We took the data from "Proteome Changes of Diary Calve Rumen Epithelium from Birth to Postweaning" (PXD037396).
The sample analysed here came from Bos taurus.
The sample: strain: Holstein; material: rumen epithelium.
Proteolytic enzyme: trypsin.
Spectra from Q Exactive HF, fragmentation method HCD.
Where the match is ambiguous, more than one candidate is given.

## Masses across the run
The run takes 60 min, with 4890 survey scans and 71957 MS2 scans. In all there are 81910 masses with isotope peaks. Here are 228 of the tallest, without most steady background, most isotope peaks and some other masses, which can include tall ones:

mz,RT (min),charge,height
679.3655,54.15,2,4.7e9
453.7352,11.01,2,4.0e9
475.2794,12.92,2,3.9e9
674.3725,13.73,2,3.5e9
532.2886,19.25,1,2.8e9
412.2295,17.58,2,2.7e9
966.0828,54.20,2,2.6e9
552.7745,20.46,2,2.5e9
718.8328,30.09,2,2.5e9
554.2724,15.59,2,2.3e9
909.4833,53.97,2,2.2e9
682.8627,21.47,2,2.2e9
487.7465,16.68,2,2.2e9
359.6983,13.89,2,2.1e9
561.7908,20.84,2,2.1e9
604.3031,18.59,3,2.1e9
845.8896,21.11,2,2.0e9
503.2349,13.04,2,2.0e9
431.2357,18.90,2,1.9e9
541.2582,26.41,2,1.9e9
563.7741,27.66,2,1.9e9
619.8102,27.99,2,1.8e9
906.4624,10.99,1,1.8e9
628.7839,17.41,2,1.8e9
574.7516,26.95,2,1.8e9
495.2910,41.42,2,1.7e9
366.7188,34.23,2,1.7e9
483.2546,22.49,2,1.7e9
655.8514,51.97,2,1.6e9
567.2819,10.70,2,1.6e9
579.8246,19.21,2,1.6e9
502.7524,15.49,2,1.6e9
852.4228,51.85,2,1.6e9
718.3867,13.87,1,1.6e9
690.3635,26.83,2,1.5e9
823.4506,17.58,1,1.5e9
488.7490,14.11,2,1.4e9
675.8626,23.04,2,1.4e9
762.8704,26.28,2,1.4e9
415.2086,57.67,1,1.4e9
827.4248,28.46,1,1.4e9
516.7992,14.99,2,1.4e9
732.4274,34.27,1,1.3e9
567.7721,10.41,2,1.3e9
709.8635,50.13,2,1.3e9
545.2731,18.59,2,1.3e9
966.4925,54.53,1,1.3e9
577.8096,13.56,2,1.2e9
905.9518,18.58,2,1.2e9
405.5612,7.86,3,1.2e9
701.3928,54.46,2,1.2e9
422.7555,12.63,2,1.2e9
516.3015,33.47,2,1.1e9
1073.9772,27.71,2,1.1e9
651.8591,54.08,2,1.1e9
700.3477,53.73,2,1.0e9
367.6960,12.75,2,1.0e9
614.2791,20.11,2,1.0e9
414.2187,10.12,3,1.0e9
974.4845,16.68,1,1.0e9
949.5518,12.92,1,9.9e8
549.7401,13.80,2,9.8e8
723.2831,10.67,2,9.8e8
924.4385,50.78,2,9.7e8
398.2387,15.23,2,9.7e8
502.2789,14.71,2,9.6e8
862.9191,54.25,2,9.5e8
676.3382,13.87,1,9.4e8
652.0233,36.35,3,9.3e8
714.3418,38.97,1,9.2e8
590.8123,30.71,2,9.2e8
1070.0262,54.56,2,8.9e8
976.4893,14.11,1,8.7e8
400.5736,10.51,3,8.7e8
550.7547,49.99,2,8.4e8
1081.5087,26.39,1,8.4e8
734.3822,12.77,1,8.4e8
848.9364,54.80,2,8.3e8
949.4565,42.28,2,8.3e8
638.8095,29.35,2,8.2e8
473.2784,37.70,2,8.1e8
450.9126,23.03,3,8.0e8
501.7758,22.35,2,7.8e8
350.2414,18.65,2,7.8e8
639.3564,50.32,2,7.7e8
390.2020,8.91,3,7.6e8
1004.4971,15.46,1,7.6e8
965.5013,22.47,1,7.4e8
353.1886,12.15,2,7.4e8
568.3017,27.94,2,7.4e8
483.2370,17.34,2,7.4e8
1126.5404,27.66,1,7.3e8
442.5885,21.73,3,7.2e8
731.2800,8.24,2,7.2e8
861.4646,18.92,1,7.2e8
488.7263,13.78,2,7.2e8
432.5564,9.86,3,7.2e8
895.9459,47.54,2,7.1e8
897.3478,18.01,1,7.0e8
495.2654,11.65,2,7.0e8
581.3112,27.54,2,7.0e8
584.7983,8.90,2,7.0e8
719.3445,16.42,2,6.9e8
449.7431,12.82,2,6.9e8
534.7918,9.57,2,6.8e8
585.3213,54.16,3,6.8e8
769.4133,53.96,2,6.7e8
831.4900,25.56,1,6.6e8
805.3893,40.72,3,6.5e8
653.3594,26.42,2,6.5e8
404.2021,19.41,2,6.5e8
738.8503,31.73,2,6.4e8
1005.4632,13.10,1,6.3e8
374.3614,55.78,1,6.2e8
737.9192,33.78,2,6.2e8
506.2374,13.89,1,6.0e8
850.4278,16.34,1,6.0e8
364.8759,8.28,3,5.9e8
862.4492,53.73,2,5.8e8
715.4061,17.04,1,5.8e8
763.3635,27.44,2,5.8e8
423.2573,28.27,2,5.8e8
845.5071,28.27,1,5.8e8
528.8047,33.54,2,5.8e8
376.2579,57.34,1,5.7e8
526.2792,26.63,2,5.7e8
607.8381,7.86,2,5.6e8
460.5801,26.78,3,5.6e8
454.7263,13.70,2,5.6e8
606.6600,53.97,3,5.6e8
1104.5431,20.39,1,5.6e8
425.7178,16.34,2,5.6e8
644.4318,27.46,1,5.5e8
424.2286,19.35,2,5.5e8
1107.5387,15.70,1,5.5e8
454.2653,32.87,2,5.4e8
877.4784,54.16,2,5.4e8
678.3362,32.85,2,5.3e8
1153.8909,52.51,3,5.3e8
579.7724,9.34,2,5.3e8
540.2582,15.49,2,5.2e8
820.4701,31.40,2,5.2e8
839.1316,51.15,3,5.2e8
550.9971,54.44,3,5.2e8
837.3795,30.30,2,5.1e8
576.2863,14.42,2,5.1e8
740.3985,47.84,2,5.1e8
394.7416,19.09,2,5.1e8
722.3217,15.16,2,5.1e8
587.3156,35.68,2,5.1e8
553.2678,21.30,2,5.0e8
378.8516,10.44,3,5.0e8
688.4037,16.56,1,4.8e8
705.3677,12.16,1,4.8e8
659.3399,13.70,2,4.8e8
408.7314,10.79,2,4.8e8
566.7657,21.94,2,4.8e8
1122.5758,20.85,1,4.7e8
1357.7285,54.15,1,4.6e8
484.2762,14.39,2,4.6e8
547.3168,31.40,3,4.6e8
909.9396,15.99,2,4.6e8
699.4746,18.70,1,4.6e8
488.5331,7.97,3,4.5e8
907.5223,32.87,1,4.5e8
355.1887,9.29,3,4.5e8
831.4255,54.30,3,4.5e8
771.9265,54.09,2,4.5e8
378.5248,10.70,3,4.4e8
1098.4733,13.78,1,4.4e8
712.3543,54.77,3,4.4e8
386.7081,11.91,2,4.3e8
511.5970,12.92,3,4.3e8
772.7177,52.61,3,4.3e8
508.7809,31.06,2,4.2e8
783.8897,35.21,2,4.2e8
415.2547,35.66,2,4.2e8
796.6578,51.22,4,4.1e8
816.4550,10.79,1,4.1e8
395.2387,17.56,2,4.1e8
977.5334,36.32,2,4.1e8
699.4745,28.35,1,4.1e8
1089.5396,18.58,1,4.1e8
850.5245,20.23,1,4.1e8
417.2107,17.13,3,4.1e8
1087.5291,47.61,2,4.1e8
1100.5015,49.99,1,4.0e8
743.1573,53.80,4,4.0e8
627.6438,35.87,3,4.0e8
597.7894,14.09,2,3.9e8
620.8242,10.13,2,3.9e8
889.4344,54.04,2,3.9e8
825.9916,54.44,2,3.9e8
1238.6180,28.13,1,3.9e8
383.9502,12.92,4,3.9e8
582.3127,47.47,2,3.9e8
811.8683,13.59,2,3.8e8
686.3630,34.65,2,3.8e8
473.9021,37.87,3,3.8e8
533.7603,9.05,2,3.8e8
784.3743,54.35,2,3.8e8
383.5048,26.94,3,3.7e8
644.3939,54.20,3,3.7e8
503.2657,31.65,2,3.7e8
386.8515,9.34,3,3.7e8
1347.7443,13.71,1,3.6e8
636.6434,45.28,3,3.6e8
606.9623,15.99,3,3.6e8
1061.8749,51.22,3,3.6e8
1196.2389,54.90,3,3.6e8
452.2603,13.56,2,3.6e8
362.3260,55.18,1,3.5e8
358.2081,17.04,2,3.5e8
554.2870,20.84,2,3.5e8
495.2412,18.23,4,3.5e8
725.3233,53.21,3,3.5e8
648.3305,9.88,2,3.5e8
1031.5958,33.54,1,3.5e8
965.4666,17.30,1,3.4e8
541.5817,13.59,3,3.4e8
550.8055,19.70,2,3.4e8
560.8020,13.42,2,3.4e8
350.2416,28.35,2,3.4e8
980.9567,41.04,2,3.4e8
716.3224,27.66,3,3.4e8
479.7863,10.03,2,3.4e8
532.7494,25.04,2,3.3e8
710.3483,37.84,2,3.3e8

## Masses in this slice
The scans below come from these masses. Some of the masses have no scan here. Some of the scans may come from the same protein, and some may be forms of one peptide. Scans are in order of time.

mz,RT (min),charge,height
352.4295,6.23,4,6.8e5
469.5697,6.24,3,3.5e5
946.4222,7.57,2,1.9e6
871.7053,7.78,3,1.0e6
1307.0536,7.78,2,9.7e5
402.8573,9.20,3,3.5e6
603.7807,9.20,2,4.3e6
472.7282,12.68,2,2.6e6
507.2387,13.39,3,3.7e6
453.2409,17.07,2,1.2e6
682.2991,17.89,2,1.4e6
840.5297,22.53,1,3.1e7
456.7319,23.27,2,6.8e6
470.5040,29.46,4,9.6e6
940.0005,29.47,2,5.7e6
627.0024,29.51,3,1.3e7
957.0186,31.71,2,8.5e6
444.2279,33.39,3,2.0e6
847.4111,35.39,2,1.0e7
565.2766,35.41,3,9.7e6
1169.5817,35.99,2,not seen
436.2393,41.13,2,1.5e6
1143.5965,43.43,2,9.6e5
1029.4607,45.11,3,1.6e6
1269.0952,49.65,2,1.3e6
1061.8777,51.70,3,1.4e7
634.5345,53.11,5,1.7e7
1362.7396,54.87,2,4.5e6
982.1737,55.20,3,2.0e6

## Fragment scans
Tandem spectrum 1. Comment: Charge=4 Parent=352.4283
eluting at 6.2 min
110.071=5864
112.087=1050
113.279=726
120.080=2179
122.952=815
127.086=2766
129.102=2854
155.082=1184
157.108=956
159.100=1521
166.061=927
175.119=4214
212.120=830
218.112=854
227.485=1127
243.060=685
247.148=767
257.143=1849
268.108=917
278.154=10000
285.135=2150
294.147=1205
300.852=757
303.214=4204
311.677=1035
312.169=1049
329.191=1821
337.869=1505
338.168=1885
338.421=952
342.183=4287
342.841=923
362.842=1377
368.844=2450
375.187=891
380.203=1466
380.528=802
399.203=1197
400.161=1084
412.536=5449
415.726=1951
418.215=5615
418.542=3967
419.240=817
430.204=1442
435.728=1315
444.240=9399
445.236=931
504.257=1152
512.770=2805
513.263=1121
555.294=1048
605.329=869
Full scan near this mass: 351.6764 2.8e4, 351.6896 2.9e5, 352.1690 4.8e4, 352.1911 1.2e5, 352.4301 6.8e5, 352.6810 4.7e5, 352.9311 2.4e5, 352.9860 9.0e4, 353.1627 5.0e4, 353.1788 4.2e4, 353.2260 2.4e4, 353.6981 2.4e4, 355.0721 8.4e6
Candidate peptides: {"GPGGNHGAHHRPGR": 0.99}
From: Mucin-21 (A0AAA9S8N5)
Interpreted peaks: {"y8^2": 444.240, "Imm-H": 110.071, "y12^3": 418.215, "y9^3": 342.183, "y1": 175.119, "y9^2": 512.770, "a2": 127.086, "y7^2": 415.726, "y3": 329.191, "y6^2": 380.203, "y8-17^2": 435.728, "y11^3": 399.203, "b2": 155.082, "y9-17^2": 504.257, "Imm-R-17": 112.087, "y3-17": 312.169, "y5^2": 311.677, "y1-18": 157.108, "y5-17": 605.329}

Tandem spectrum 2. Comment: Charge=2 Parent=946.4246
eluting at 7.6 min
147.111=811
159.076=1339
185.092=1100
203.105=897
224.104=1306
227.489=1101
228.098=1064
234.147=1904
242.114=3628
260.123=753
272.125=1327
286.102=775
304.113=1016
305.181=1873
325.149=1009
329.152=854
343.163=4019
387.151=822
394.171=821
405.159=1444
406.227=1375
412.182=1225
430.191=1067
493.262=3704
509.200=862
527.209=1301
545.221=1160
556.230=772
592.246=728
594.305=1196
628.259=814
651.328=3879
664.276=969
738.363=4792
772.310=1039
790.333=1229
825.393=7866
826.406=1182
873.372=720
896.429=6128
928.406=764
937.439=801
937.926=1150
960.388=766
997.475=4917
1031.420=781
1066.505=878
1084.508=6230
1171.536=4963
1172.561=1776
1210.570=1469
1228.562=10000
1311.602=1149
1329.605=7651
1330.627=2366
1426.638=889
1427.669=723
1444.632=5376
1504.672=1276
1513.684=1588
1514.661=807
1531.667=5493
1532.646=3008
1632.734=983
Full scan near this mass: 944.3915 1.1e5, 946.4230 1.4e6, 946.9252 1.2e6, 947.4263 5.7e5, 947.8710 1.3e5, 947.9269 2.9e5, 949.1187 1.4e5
Candidate peptides: {"ASTTSDTGSSTASSGTSTASK": 0.99}
From: Mucin-21 (A0AAA9S8N5)
Interpreted peaks: {"y14": 1228.562, "y9": 825.393, "y15": 1329.605, "y12": 1084.508, "y10": 896.429, "y17": 1531.667, "y16": 1444.632, "y13": 1171.536, "y11": 997.475, "y8": 738.363, "b4-18": 343.163, "y7": 651.328, "y5": 493.262, "b3-18": 242.114, "y2": 234.147, "y3": 305.181, "int TTSD": 405.159, "y4": 406.227, "b2": 159.076, "y6": 594.305, "b6-18": 545.221, "y15-18": 1311.602, "b5-18": 430.191, "int TSD": 304.113, "y18": 1632.734, "b7": 664.276, "y16-18": 1426.638, "y12-18": 1066.505, "y1": 147.111, "int TSD-18": 286.102, "b3": 260.123}

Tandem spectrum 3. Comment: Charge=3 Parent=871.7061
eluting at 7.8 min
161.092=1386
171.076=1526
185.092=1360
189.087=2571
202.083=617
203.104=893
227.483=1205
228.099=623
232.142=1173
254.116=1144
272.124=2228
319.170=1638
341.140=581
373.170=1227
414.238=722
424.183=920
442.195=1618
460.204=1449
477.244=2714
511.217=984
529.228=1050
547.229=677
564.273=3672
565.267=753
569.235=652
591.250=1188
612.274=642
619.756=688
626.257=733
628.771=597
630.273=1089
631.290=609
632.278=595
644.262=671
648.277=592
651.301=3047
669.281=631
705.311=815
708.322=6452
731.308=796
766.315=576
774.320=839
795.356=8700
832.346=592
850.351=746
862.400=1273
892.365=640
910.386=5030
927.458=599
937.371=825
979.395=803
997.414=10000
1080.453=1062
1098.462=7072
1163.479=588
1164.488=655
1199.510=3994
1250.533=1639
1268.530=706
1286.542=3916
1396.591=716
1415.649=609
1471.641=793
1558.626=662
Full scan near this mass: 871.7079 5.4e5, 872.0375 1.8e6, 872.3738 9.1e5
Candidate peptides: {"TSTTSSTGSSGTSGGASTTSDSGSSGTSGR": 0.90}
From: Mucin-21 (A0AAA9S8N5)
Interpreted peaks: {"y11": 997.414, "y9": 795.356, "y12": 1098.462, "y8": 708.322, "y10": 910.386, "b14": 1199.510, "y14": 1286.542, "y6": 564.273, "y7": 651.301, "y5": 477.244, "b2": 189.087, "b3-18": 272.124, "y3": 319.170, "b2-18": 171.076, "b5-18": 460.204, "a2": 161.092, "int TT-18": 185.092, "b4-18": 373.170, "y13-18^2": 591.250, "y2": 232.142, "y12-18": 1080.453, "int TT": 203.104, "y22-17^2": 937.371, "b8-18": 705.311, "y11-18": 979.395, "y17": 1471.641, "y20-17^2": 850.351, "b17-18": 1396.591, "y14-18": 1268.530, "b6-18": 547.229, "y10-18": 892.365, "int SGG": 202.083, "b7-18": 648.277}

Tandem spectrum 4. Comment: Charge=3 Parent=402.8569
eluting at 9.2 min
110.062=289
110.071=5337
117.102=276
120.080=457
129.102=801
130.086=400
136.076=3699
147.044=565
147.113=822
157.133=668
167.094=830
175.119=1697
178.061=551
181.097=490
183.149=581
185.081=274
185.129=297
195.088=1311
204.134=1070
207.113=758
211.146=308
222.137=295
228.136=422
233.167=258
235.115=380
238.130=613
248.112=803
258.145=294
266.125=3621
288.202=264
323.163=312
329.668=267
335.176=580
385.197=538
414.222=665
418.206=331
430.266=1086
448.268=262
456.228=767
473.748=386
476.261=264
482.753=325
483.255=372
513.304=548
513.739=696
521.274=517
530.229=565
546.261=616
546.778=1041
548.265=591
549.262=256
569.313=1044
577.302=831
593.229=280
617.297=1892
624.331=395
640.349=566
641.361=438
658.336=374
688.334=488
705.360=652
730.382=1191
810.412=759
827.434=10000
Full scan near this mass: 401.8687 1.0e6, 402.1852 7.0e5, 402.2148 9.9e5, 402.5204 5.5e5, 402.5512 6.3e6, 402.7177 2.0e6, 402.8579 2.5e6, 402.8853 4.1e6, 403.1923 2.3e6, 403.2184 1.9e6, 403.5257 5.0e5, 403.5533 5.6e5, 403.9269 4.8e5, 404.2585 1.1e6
Candidate peptides: {"YQEQHSVMGK": 0.98}
From: Peroxisomal biogenesis factor 19 (PEX19, Q3SZD1)
Interpreted peaks: {"Imm-H": 110.071, "Imm-Y": 136.076, "y2": 204.134, "y1": 147.113, "y1-18": 129.102, "y9-17^2": 513.739, "y3": 335.176, "y5": 521.274, "y1-17": 130.086, "y6": 658.336, "y6^2": 329.668}
Probable second peptide in the scan: IAGHPLAQNER, charge 3, m/z 402.55; its peaks: y1 175.119, b2 185.129, y3 418.206, b5 476.261, y4 546.261, y5 617.297, y6 730.382, y7 827.434

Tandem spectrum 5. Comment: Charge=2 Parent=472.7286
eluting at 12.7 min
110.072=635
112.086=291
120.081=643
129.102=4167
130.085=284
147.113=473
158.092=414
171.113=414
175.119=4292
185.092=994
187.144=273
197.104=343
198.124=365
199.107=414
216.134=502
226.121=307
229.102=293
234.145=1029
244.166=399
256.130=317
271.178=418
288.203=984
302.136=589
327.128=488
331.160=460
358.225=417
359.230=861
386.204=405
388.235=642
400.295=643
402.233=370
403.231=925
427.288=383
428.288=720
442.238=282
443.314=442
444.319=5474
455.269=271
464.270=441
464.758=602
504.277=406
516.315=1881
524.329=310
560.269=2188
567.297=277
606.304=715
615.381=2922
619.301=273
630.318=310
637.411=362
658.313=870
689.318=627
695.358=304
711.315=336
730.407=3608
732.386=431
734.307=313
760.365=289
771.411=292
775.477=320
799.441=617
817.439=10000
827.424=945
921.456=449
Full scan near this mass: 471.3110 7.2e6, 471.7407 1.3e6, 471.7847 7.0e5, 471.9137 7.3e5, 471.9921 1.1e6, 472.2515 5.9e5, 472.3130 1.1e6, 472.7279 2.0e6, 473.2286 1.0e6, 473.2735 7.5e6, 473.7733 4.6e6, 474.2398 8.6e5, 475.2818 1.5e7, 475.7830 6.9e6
Candidate peptides: {"(ac)-AAAEGDGGVR": 0.90}
From: Peroxisomal biogenesis factor 19 (PEX19, Q3SZD1)
Interpreted peaks: {"y1": 175.119, "y6": 560.269, "b2": 185.092, "y4": 388.235, "y7": 689.318, "y1-17": 158.092, "b3": 256.130, "Imm-R-17": 112.086, "y8": 760.365}
Probable second peptide in the scan: KSDVILDR, charge 2, m/z 473.27; its peaks: b2 216.134, b3 331.160, y3 403.231, y4 516.315, y5 615.381, y6 730.407, y7 817.439

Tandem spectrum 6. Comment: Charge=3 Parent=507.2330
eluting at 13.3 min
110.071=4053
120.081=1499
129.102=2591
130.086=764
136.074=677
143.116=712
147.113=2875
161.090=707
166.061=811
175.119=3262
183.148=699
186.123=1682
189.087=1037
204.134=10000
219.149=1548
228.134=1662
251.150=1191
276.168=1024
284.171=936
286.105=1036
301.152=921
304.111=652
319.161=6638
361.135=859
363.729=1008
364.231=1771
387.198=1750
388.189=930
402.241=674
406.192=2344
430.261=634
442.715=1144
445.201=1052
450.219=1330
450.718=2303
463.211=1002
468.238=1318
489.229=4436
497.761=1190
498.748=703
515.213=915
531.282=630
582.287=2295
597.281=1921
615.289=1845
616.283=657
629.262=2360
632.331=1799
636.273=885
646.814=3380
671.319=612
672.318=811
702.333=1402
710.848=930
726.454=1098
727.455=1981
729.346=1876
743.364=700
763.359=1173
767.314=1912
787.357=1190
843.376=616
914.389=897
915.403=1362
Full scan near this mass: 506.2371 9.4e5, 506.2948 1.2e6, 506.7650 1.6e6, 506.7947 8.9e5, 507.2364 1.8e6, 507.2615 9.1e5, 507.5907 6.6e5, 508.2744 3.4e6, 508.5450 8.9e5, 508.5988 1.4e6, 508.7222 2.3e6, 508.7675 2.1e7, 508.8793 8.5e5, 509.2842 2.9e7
Candidate peptides: {"RDQDNMQTELNR": 0.90}
From: Kinesin-like protein (KIF5B, A0A3Q1MXL6)
Interpreted peaks: {"y1": 175.119, "b5": 629.262, "y5": 632.331, "b4": 515.213, "y6-17": 743.364, "y3": 402.241, "b10^2": 616.283, "y4": 531.282}

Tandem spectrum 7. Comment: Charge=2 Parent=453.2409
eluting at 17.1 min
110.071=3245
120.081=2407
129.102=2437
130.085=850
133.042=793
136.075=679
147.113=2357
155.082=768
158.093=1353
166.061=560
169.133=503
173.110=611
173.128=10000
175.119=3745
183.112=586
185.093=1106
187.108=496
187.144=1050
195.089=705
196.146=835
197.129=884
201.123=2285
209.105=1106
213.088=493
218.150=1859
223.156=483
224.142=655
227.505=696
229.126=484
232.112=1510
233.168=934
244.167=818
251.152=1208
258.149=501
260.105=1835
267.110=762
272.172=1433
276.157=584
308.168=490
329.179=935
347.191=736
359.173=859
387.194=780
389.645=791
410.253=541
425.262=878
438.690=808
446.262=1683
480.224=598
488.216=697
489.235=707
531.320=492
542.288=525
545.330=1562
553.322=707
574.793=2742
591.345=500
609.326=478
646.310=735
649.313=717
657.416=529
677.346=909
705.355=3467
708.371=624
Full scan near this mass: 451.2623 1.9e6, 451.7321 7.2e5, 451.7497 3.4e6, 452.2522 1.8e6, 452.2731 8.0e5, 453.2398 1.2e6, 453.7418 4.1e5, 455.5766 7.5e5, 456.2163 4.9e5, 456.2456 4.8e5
Candidate peptides: {"SLC(cam)VVEAK": 0.99}
From: Alanine--tRNA ligase (AARS1, A0AAA9T5V4)
Interpreted peaks: {"a2": 173.128, "y6": 705.355, "y1-18": 129.102, "y1": 147.113, "b2": 201.123, "y2": 218.150, "y4": 446.262, "y5": 545.330, "y3-18": 329.179, "int C(cam)VV": 359.173, "y1-17": 130.085, "Imm-C(cam)": 133.042, "y3": 347.191, "int C(cam)VVE": 488.216, "b2-18": 183.112}

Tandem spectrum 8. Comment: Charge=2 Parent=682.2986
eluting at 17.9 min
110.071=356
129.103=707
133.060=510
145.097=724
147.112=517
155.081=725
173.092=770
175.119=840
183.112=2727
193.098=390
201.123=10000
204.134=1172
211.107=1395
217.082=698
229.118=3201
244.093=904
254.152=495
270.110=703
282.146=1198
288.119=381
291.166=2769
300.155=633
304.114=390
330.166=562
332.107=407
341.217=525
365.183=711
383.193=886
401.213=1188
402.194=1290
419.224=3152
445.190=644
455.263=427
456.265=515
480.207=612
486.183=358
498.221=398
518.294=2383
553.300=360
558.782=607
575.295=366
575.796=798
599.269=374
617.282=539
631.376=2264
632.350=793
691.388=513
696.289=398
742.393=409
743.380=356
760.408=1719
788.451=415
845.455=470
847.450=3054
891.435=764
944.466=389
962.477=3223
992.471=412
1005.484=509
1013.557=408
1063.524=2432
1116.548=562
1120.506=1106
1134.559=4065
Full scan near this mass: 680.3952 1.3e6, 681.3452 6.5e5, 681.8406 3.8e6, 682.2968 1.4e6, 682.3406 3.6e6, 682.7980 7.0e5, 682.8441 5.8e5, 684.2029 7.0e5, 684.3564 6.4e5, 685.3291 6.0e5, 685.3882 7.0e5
Candidate peptides: {"DQDNMQTELNR": 0.90}
From: Kinesin-like protein (KIF5B, A0A3Q1MXL6)
Interpreted peaks: {"y9": 1120.506, "b2": 244.093, "y1": 175.119, "y7": 891.435, "y8": 1005.484}

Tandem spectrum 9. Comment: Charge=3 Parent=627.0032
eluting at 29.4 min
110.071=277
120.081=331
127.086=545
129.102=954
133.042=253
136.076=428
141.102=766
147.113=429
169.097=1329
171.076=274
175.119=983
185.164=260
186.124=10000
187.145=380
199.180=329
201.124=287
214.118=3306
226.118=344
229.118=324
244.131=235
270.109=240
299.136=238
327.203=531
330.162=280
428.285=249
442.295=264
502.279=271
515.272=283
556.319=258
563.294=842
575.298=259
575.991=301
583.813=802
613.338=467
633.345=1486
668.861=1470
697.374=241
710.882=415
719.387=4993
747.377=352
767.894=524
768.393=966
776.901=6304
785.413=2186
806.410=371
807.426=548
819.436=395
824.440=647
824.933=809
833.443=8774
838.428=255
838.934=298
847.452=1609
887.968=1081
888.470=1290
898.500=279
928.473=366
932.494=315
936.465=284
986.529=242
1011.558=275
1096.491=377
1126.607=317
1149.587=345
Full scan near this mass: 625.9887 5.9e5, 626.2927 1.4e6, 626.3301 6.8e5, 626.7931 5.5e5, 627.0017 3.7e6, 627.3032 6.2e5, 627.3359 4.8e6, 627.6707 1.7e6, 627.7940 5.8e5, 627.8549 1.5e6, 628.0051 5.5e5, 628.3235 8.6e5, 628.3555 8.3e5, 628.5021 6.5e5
Candidate peptides: {"NVLDTAVYRPHGPNLGR": 0.99}
From: Mucin-21 (A0AAA9S8N5)
Interpreted peaks: {"a2": 186.124, "y15^2": 833.443, "y14^2": 776.901, "y13^2": 719.387, "b2": 214.118, "y8": 847.452, "y11^2": 633.345, "y12^2": 668.861, "y1": 175.119, "y14-17^2": 768.393, "y15-17^2": 824.933, "y10^2": 583.813, "b15^2": 824.440, "b3": 327.203, "b14^2": 767.894, "y6": 613.338, "Imm-Y": 136.076, "y10-17": 1149.587, "int LD": 229.118, "int LD-28": 201.124, "Imm-H": 110.071, "y9^2": 502.279, "y10-17^2": 575.298, "y5": 556.319, "y9-17": 986.529}

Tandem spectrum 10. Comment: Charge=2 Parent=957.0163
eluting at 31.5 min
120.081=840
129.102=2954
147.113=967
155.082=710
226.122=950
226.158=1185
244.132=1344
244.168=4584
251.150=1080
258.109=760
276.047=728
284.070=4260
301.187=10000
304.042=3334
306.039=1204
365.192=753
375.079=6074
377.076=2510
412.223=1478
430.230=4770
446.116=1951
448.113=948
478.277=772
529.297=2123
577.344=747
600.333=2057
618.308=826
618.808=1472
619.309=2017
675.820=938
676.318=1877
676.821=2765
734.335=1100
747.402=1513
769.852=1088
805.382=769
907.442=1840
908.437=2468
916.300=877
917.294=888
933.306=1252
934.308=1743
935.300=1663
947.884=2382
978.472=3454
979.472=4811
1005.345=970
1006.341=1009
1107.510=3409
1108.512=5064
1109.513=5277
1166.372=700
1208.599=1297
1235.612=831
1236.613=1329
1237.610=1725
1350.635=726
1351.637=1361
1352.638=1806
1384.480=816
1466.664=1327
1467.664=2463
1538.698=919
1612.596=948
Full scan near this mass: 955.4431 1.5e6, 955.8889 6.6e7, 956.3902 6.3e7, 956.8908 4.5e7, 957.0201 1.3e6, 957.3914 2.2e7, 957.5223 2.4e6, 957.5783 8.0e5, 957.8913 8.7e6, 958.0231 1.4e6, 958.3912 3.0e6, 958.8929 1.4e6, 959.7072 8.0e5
Candidate peptides: {"LHNLVKPSVDYVC(cam)QLK": 0.90}
From: Glutathione S-transferase LANCL1 (LANCL1, F1MVX2)
Interpreted peaks: {"y1-18": 129.102, "y7-18": 907.442, "y10": 1208.599, "b2": 251.150, "y1": 147.113, "b4": 478.277, "b3": 365.192, "b5": 577.344}

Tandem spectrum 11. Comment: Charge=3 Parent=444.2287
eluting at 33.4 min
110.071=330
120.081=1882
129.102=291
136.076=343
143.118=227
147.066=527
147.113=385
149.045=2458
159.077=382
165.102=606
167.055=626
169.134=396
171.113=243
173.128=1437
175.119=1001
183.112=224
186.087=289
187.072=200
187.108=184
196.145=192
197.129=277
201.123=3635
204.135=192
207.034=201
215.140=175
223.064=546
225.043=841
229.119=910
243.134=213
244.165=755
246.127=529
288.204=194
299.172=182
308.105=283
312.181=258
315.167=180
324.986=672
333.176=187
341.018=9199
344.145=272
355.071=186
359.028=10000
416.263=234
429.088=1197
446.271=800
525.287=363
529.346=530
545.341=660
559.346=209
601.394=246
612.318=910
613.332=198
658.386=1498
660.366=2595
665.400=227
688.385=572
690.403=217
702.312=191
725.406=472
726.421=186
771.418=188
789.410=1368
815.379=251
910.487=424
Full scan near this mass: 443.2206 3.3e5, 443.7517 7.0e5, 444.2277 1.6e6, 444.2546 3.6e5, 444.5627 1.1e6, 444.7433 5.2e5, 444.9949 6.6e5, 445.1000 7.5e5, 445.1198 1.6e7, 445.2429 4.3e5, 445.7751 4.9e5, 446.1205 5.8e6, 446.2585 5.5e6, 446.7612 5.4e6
Candidate peptides: {"FC(cam)LGQLSNVHR": 0.90}
From: Mothers against decapentaplegic homolog 4 (SMAD4, Q1HE26)
Interpreted peaks: {"Imm-F": 120.081, "y1": 175.119, "y5": 612.318, "y6": 725.406, "y8": 910.487, "y4": 525.287, "Imm-H": 110.071, "b2": 308.105, "y2": 312.181}

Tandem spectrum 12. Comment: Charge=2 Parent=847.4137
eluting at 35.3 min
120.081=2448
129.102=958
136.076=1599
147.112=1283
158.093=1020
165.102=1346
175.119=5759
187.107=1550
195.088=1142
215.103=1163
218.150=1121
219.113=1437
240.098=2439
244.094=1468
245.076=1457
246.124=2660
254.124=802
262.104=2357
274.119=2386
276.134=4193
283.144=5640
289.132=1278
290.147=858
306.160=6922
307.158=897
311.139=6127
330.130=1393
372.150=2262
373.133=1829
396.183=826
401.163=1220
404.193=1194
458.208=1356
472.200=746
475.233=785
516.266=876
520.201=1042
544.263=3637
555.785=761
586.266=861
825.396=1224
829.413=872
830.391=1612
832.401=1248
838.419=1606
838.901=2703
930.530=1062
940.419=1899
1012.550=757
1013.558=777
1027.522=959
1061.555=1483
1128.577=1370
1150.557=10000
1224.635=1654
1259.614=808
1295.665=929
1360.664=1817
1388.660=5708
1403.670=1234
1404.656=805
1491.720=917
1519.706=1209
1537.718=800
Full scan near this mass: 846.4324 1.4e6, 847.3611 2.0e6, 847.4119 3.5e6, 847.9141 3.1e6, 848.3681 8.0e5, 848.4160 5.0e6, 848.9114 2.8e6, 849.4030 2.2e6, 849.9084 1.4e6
Candidate peptides: {"SWNRPISSVTMEMR": 0.99}
From: Mucin-21 (A0AAA9S8N5)
Interpreted peaks: {"y10": 1150.557, "y2": 306.160, "y1": 175.119, "b12": 1388.660, "b4": 544.263, "precursor-17^2": 838.901, "a2": 246.124, "b2": 274.119, "y8": 940.419, "a12": 1360.664, "int SV": 187.107, "b10": 1128.577, "y2-17": 289.132, "y12-17": 1403.670, "b13": 1519.706, "y1-17": 158.093, "b9": 1027.522, "a4": 516.266, "b11": 1259.614, "b10-18^2": 555.785}

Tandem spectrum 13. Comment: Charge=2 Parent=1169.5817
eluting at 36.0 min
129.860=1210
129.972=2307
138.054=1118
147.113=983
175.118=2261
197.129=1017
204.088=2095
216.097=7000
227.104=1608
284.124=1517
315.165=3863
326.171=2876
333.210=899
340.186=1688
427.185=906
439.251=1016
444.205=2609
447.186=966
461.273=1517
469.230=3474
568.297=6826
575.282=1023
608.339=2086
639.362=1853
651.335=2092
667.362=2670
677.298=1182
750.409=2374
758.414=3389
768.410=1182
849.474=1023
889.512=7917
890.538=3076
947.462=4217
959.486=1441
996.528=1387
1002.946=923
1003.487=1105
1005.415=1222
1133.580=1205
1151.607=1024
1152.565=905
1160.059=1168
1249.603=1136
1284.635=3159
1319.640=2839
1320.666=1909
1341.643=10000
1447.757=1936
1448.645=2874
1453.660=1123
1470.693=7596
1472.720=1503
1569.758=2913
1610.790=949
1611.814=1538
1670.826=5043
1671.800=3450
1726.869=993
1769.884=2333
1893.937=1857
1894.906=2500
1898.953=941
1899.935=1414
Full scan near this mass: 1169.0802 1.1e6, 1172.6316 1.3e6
Candidate peptides: {"VPEIEVTVEGPNNSNPQTSAVR at M+1": 0.99}
From: General transcription factor II-I (GTF2I, A7MB80)
Interpreted peaks: {"y13": 1341.643, "y14": 1470.693, "b5": 568.297, "y16": 1670.826, "int PEIE": 469.230, "y7": 758.414, "y12": 1284.635, "y15": 1569.758, "b3": 326.171, "b6": 667.362, "b7-18": 750.409, "y17": 1769.884, "y1": 175.118, "int PEI": 340.186, "int PE": 227.104, "int EGP": 284.124, "y9": 959.486, "b9": 996.528, "b7": 768.410, "precursor-18^2": 1160.059, "y14-17": 1453.660, "b8-18": 849.474, "b2": 197.129, "b4": 439.251, "y18": 1898.953}

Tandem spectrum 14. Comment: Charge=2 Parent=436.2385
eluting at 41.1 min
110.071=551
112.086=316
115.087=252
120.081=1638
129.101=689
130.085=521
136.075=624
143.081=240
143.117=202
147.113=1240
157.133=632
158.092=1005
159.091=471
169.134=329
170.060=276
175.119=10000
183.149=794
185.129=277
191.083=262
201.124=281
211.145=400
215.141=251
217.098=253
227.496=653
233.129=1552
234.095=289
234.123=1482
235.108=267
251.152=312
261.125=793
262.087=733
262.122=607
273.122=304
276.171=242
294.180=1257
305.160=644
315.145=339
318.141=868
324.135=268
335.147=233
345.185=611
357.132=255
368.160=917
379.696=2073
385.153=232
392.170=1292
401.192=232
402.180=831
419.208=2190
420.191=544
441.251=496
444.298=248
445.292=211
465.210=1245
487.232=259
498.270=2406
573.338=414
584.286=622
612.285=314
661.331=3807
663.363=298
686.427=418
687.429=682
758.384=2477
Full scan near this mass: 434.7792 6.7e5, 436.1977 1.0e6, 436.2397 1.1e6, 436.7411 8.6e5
Candidate peptides: {"IPYGFFK": 0.99}
From: Sulfhydryl oxidase (QSOX1, F1MM32)
Interpreted peaks: {"y5": 661.331, "y6": 758.384, "y4": 498.270, "y6^2": 379.696, "Imm-F": 120.081, "y2": 294.180, "int PYGF": 465.210, "y1": 147.113, "int YGF": 368.160, "a2": 183.149, "y1-18": 129.101, "Imm-Y": 136.075, "y1-17": 130.085, "y3": 441.251, "b2": 211.145, "y2-18": 276.171}

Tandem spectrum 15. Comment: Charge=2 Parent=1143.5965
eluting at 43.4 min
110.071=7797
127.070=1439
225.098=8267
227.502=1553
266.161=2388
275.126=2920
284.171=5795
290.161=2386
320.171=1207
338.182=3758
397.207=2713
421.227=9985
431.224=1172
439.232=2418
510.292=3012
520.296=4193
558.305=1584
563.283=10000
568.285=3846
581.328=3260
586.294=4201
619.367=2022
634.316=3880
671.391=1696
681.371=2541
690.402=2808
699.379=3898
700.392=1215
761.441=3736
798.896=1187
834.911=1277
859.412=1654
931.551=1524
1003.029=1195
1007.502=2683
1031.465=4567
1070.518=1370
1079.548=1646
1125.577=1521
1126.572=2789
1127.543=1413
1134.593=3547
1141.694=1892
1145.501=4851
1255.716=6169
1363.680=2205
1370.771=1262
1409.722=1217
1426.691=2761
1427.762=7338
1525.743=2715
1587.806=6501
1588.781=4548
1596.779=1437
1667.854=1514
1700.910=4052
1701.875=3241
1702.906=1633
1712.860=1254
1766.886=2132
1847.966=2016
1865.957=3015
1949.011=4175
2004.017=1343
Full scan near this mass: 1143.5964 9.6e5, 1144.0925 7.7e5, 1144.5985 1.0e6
Candidate peptides: {"HSITFLC(cam)GDGGPLAVAAVVHHK": 0.99}
From: Glutathione S-transferase LANCL1 (LANCL1, F1MVX2)
Interpreted peaks: {"y3": 421.227, "b2": 225.098, "Imm-H": 110.071, "y15": 1427.762, "y16": 1587.806, "y13": 1255.716, "y2": 284.171, "b11": 1145.501, "b9": 1031.465, "b5": 586.294, "y4": 520.296, "y19": 1949.011, "y17": 1700.910, "b6": 699.379, "b5-18": 568.285, "b3": 338.182, "y7": 761.441, "precursor-18^2": 1134.593, "b19": 1865.957, "int HH": 275.126, "y6": 690.402, "b14": 1426.691, "b15": 1525.743, "b6-18": 681.371, "b4": 439.232, "y2-18": 266.161, "b18": 1766.886, "y5": 619.367, "y18": 1847.966, "y11": 1141.694, "a6": 671.391, "b7": 859.412, "a5": 558.305, "y9": 931.551, "b16": 1596.779, "y14": 1370.771, "b3-18": 320.171, "b16^2": 798.896}

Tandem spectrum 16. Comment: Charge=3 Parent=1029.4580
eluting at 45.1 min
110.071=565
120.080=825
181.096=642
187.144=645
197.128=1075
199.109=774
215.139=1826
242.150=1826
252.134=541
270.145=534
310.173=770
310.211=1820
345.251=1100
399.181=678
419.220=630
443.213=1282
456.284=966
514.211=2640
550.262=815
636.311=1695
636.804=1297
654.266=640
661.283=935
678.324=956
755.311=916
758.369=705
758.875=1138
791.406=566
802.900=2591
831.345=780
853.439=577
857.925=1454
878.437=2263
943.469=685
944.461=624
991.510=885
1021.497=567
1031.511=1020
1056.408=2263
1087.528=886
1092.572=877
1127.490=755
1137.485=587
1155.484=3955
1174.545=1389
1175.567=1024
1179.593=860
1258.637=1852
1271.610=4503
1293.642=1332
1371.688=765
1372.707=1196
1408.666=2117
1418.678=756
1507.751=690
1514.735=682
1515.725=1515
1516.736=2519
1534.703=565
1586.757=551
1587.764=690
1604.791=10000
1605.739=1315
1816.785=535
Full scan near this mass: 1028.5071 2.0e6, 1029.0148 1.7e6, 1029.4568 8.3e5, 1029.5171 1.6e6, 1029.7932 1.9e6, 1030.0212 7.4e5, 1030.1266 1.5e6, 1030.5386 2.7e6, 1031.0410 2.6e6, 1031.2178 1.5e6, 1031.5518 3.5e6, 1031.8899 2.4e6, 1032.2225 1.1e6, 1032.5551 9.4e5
Candidate peptides: {"WDHSQTWDVPTAEDFPSGSSSSSATIYK": 0.90}
From: Fatty acid synthase (FASN, Q71SP7)
Interpreted peaks: {"y13": 1271.610, "b9": 1155.484, "int PTAED": 514.211, "b8": 1056.408, "y13^2": 636.311, "y12": 1174.545, "int PTAEDF": 661.283, "b6": 755.311, "y11": 1087.528, "Imm-F": 120.080, "y2": 310.173, "y14": 1418.678, "a9": 1127.490, "y9": 943.469, "b5": 654.266, "b9-18": 1137.485, "Imm-H": 110.071, "int PTA-18": 252.134, "int PTA": 270.145}

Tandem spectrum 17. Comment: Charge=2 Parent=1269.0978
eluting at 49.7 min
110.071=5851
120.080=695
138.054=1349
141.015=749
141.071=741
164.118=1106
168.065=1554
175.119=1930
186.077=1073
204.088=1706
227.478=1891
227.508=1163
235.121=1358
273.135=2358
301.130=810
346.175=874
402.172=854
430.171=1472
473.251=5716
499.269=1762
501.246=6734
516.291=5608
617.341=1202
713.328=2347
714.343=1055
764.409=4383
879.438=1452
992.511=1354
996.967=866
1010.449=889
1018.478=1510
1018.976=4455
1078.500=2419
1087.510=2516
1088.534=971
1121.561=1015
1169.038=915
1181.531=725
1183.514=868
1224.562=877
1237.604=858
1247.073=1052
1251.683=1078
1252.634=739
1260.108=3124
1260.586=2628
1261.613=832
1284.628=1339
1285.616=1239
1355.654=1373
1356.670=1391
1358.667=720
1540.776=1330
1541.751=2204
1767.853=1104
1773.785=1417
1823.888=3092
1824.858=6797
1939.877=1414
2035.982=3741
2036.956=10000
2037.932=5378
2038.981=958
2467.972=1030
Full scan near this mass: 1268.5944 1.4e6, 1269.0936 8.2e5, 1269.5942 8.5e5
Candidate peptides: {"VTYHPDGPEGQ(deam)AYEIDFTPPFR": 0.70}
From: Lysine--tRNA ligase (KARS1, F1MMK8), if the peptide is right
Interpreted peaks: {"y18": 2036.956, "y16": 1824.858, "b4": 501.246, "Imm-H": 110.071, "a4": 473.251, "y4": 516.291, "y18^2": 1018.976, "y6": 764.409, "precursor-17^2": 1260.586, "y19^2": 1087.510, "y19-18^2": 1078.500, "int YH-28": 273.135, "b6": 713.328, "y13": 1541.751, "y1": 175.119, "y4-17": 499.269, "y7": 879.438, "b16": 1773.785, "y17": 1939.877, "y11": 1355.654, "int HP": 235.121, "y8": 992.511, "y10": 1284.628, "y5": 617.341, "y15": 1767.853, "y9": 1121.561, "y20^2": 1169.038, "y18-17^2": 1010.449, "b3-18": 346.175, "int YH": 301.130, "Imm-F": 120.080}

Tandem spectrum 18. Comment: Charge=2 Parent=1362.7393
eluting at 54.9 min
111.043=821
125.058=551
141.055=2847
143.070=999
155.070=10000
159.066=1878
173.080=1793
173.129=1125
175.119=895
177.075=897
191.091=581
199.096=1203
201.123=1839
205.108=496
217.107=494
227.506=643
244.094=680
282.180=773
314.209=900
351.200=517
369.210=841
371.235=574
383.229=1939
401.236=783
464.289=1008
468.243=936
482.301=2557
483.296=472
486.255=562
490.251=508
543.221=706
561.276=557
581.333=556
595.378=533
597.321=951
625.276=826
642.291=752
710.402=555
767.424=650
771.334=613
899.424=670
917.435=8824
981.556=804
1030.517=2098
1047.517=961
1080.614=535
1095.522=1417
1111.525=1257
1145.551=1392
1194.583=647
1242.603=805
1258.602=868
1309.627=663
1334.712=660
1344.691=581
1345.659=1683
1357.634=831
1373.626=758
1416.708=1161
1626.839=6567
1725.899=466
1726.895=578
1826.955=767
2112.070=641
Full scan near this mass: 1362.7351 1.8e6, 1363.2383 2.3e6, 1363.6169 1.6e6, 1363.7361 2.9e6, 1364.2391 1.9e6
Candidate peptides: {"SILSVLN(deam)GLTVPIASIDIPSGWDVEK": 0.95}
From: NAD(P)H-hydrate epimerase (NAXE, Q6QRN6)
Interpreted peaks: {"y8": 917.435, "y15": 1626.839, "b5-18": 482.301, "y9": 1030.517, "b4-18": 383.229, "b2": 201.123, "y12": 1345.659, "y10": 1145.551, "y13": 1416.708, "a2": 173.129, "int PIASID": 597.321, "b3": 314.209, "b10-18": 981.556, "b4": 401.236, "int PIA": 282.180, "y17": 1826.955, "int PSGWDV": 642.291, "int PSGWD": 543.221, "y8-18": 899.424, "b8-18": 767.424, "y20": 2112.070, "y16+i": 1726.895, "b7-18": 710.402, "b11-18": 1080.614, "b6-18": 595.378, "y4": 490.251, "y16": 1725.899}

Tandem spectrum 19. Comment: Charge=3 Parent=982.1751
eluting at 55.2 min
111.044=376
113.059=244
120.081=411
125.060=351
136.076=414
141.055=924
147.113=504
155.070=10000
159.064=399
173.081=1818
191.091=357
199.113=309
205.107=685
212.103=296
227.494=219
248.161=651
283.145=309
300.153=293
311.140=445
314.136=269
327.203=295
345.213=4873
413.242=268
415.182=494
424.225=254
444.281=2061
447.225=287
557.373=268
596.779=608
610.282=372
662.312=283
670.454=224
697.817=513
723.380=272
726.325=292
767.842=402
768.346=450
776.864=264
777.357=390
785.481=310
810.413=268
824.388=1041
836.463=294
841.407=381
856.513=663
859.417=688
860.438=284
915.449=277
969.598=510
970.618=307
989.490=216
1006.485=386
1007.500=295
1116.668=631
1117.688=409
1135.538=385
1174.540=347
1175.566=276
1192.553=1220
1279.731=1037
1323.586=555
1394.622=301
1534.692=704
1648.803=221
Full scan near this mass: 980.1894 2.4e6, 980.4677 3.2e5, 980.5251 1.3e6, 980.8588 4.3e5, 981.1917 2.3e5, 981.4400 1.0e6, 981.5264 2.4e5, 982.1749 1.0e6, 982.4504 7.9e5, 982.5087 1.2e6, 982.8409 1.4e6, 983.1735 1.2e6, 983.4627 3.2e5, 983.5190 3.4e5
Candidate peptides: {"TPDTPFSLFEGMAGTIYFLADLLVPTK": 0.98}
From: Glutathione S-transferase LANCL1 (LANCL1, F1MVX2)
Interpreted peaks: {"y3": 345.213, "y4": 444.281, "b11": 1192.553, "y11": 1279.731, "b15-18": 1534.692, "b8": 859.417, "y8": 856.513, "y2": 248.161, "y10": 1116.668, "b12": 1323.586, "y9": 969.598, "y1": 147.113, "b4": 415.182, "int YF": 311.140, "Imm-Y": 136.076, "Imm-F": 120.081, "b9": 1006.485, "b10": 1135.538, "b8-18": 841.407, "b11-18": 1174.540, "y7": 785.481, "int YF-28": 283.145, "b13": 1394.622, "y3-18": 327.203, "int LAD": 300.153, "int LFEG": 447.225, "b3": 314.136, "int LADL": 413.242, "y5": 557.373, "int IYF": 424.225, "y6": 670.454}

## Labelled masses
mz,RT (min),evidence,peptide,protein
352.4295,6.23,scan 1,GPGGNHGAHHRPGR,Mucin-21 (A0AAA9S8N5)
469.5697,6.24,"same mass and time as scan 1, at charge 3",GPGGNHGAHHRPGR,Mucin-21 (A0AAA9S8N5)
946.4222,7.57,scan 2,ASTTSDTGSSTASSGTSTASK,Mucin-21 (A0AAA9S8N5)
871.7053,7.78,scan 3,TSTTSSTGSSGTSGGASTTSDSGSSGTSGR,Mucin-21 (A0AAA9S8N5)
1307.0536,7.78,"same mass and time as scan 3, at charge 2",TSTTSSTGSSGTSGGASTTSDSGSSGTSGR,Mucin-21 (A0AAA9S8N5)
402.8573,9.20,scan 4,YQEQHSVMGK,PEX19
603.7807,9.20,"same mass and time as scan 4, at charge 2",YQEQHSVMGK,PEX19
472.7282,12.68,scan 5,(ac)-AAAEGDGGVR,PEX19
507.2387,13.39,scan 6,RDQDNMQTELNR,KIF5B
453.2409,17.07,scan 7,SLC(cam)VVEAK,AARS1
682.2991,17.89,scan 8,DQDNMQTELNR,KIF5B
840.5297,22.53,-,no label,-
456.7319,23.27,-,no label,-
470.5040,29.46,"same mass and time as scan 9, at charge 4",NVLDTAVYRPHGPNLGR,Mucin-21 (A0AAA9S8N5)
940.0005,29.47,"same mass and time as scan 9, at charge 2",NVLDTAVYRPHGPNLGR,Mucin-21 (A0AAA9S8N5)
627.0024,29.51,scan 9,NVLDTAVYRPHGPNLGR,Mucin-21 (A0AAA9S8N5)
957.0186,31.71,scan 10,LHNLVKPSVDYVC(cam)QLK,LANCL1
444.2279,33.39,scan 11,FC(cam)LGQLSNVHR,SMAD4
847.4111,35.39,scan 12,SWNRPISSVTMEMR,Mucin-21 (A0AAA9S8N5)
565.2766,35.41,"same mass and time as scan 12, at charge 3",SWNRPISSVTMEMR,Mucin-21 (A0AAA9S8N5)
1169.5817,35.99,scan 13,VPEIEVTVEGPNNSNPQTSAVR at M+1,GTF2I
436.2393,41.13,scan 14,IPYGFFK,QSOX1
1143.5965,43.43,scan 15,HSITFLC(cam)GDGGPLAVAAVVHHK,LANCL1
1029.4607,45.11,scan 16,WDHSQTWDVPTAEDFPSGSSSSSATIYK,FASN
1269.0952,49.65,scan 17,VTYHPDGPEGQ(deam)AYEIDFTPPFR (uncertain),"KARS1, if the peptide is right"
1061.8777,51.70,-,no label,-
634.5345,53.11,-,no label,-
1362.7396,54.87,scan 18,SILSVLN(deam)GLTVPIASIDIPSGWDVEK,NAXE
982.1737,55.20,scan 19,TPDTPFSLFEGMAGTIYFLADLLVPTK,LANCL1

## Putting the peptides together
- Scans 1, 2, 3, 9 and 12: 5 peptides of Mucin-21 (A0AAA9S8N5). These scans cover residues 141-191, 268-298 and 303-316 of its 322 residues.
- Scans 4 and 5: 2 peptides of Peroxisomal biogenesis factor 19 (PEX19, Q3SZD1). These scans cover residues 2-11 and 218-227 of its 299 residues.
- Scans 6 and 8: 2 peptides of Kinesin-like protein (KIF5B, A0A3Q1MXL6). These scans cover residues 492-503 of its 990 residues.
- Scans 10, 15 and 19: 3 peptides of Glutathione S-transferase LANCL1 (LANCL1, F1MVX2). These scans cover residues 102-123, 240-255 and 365-391 of its 399 residues.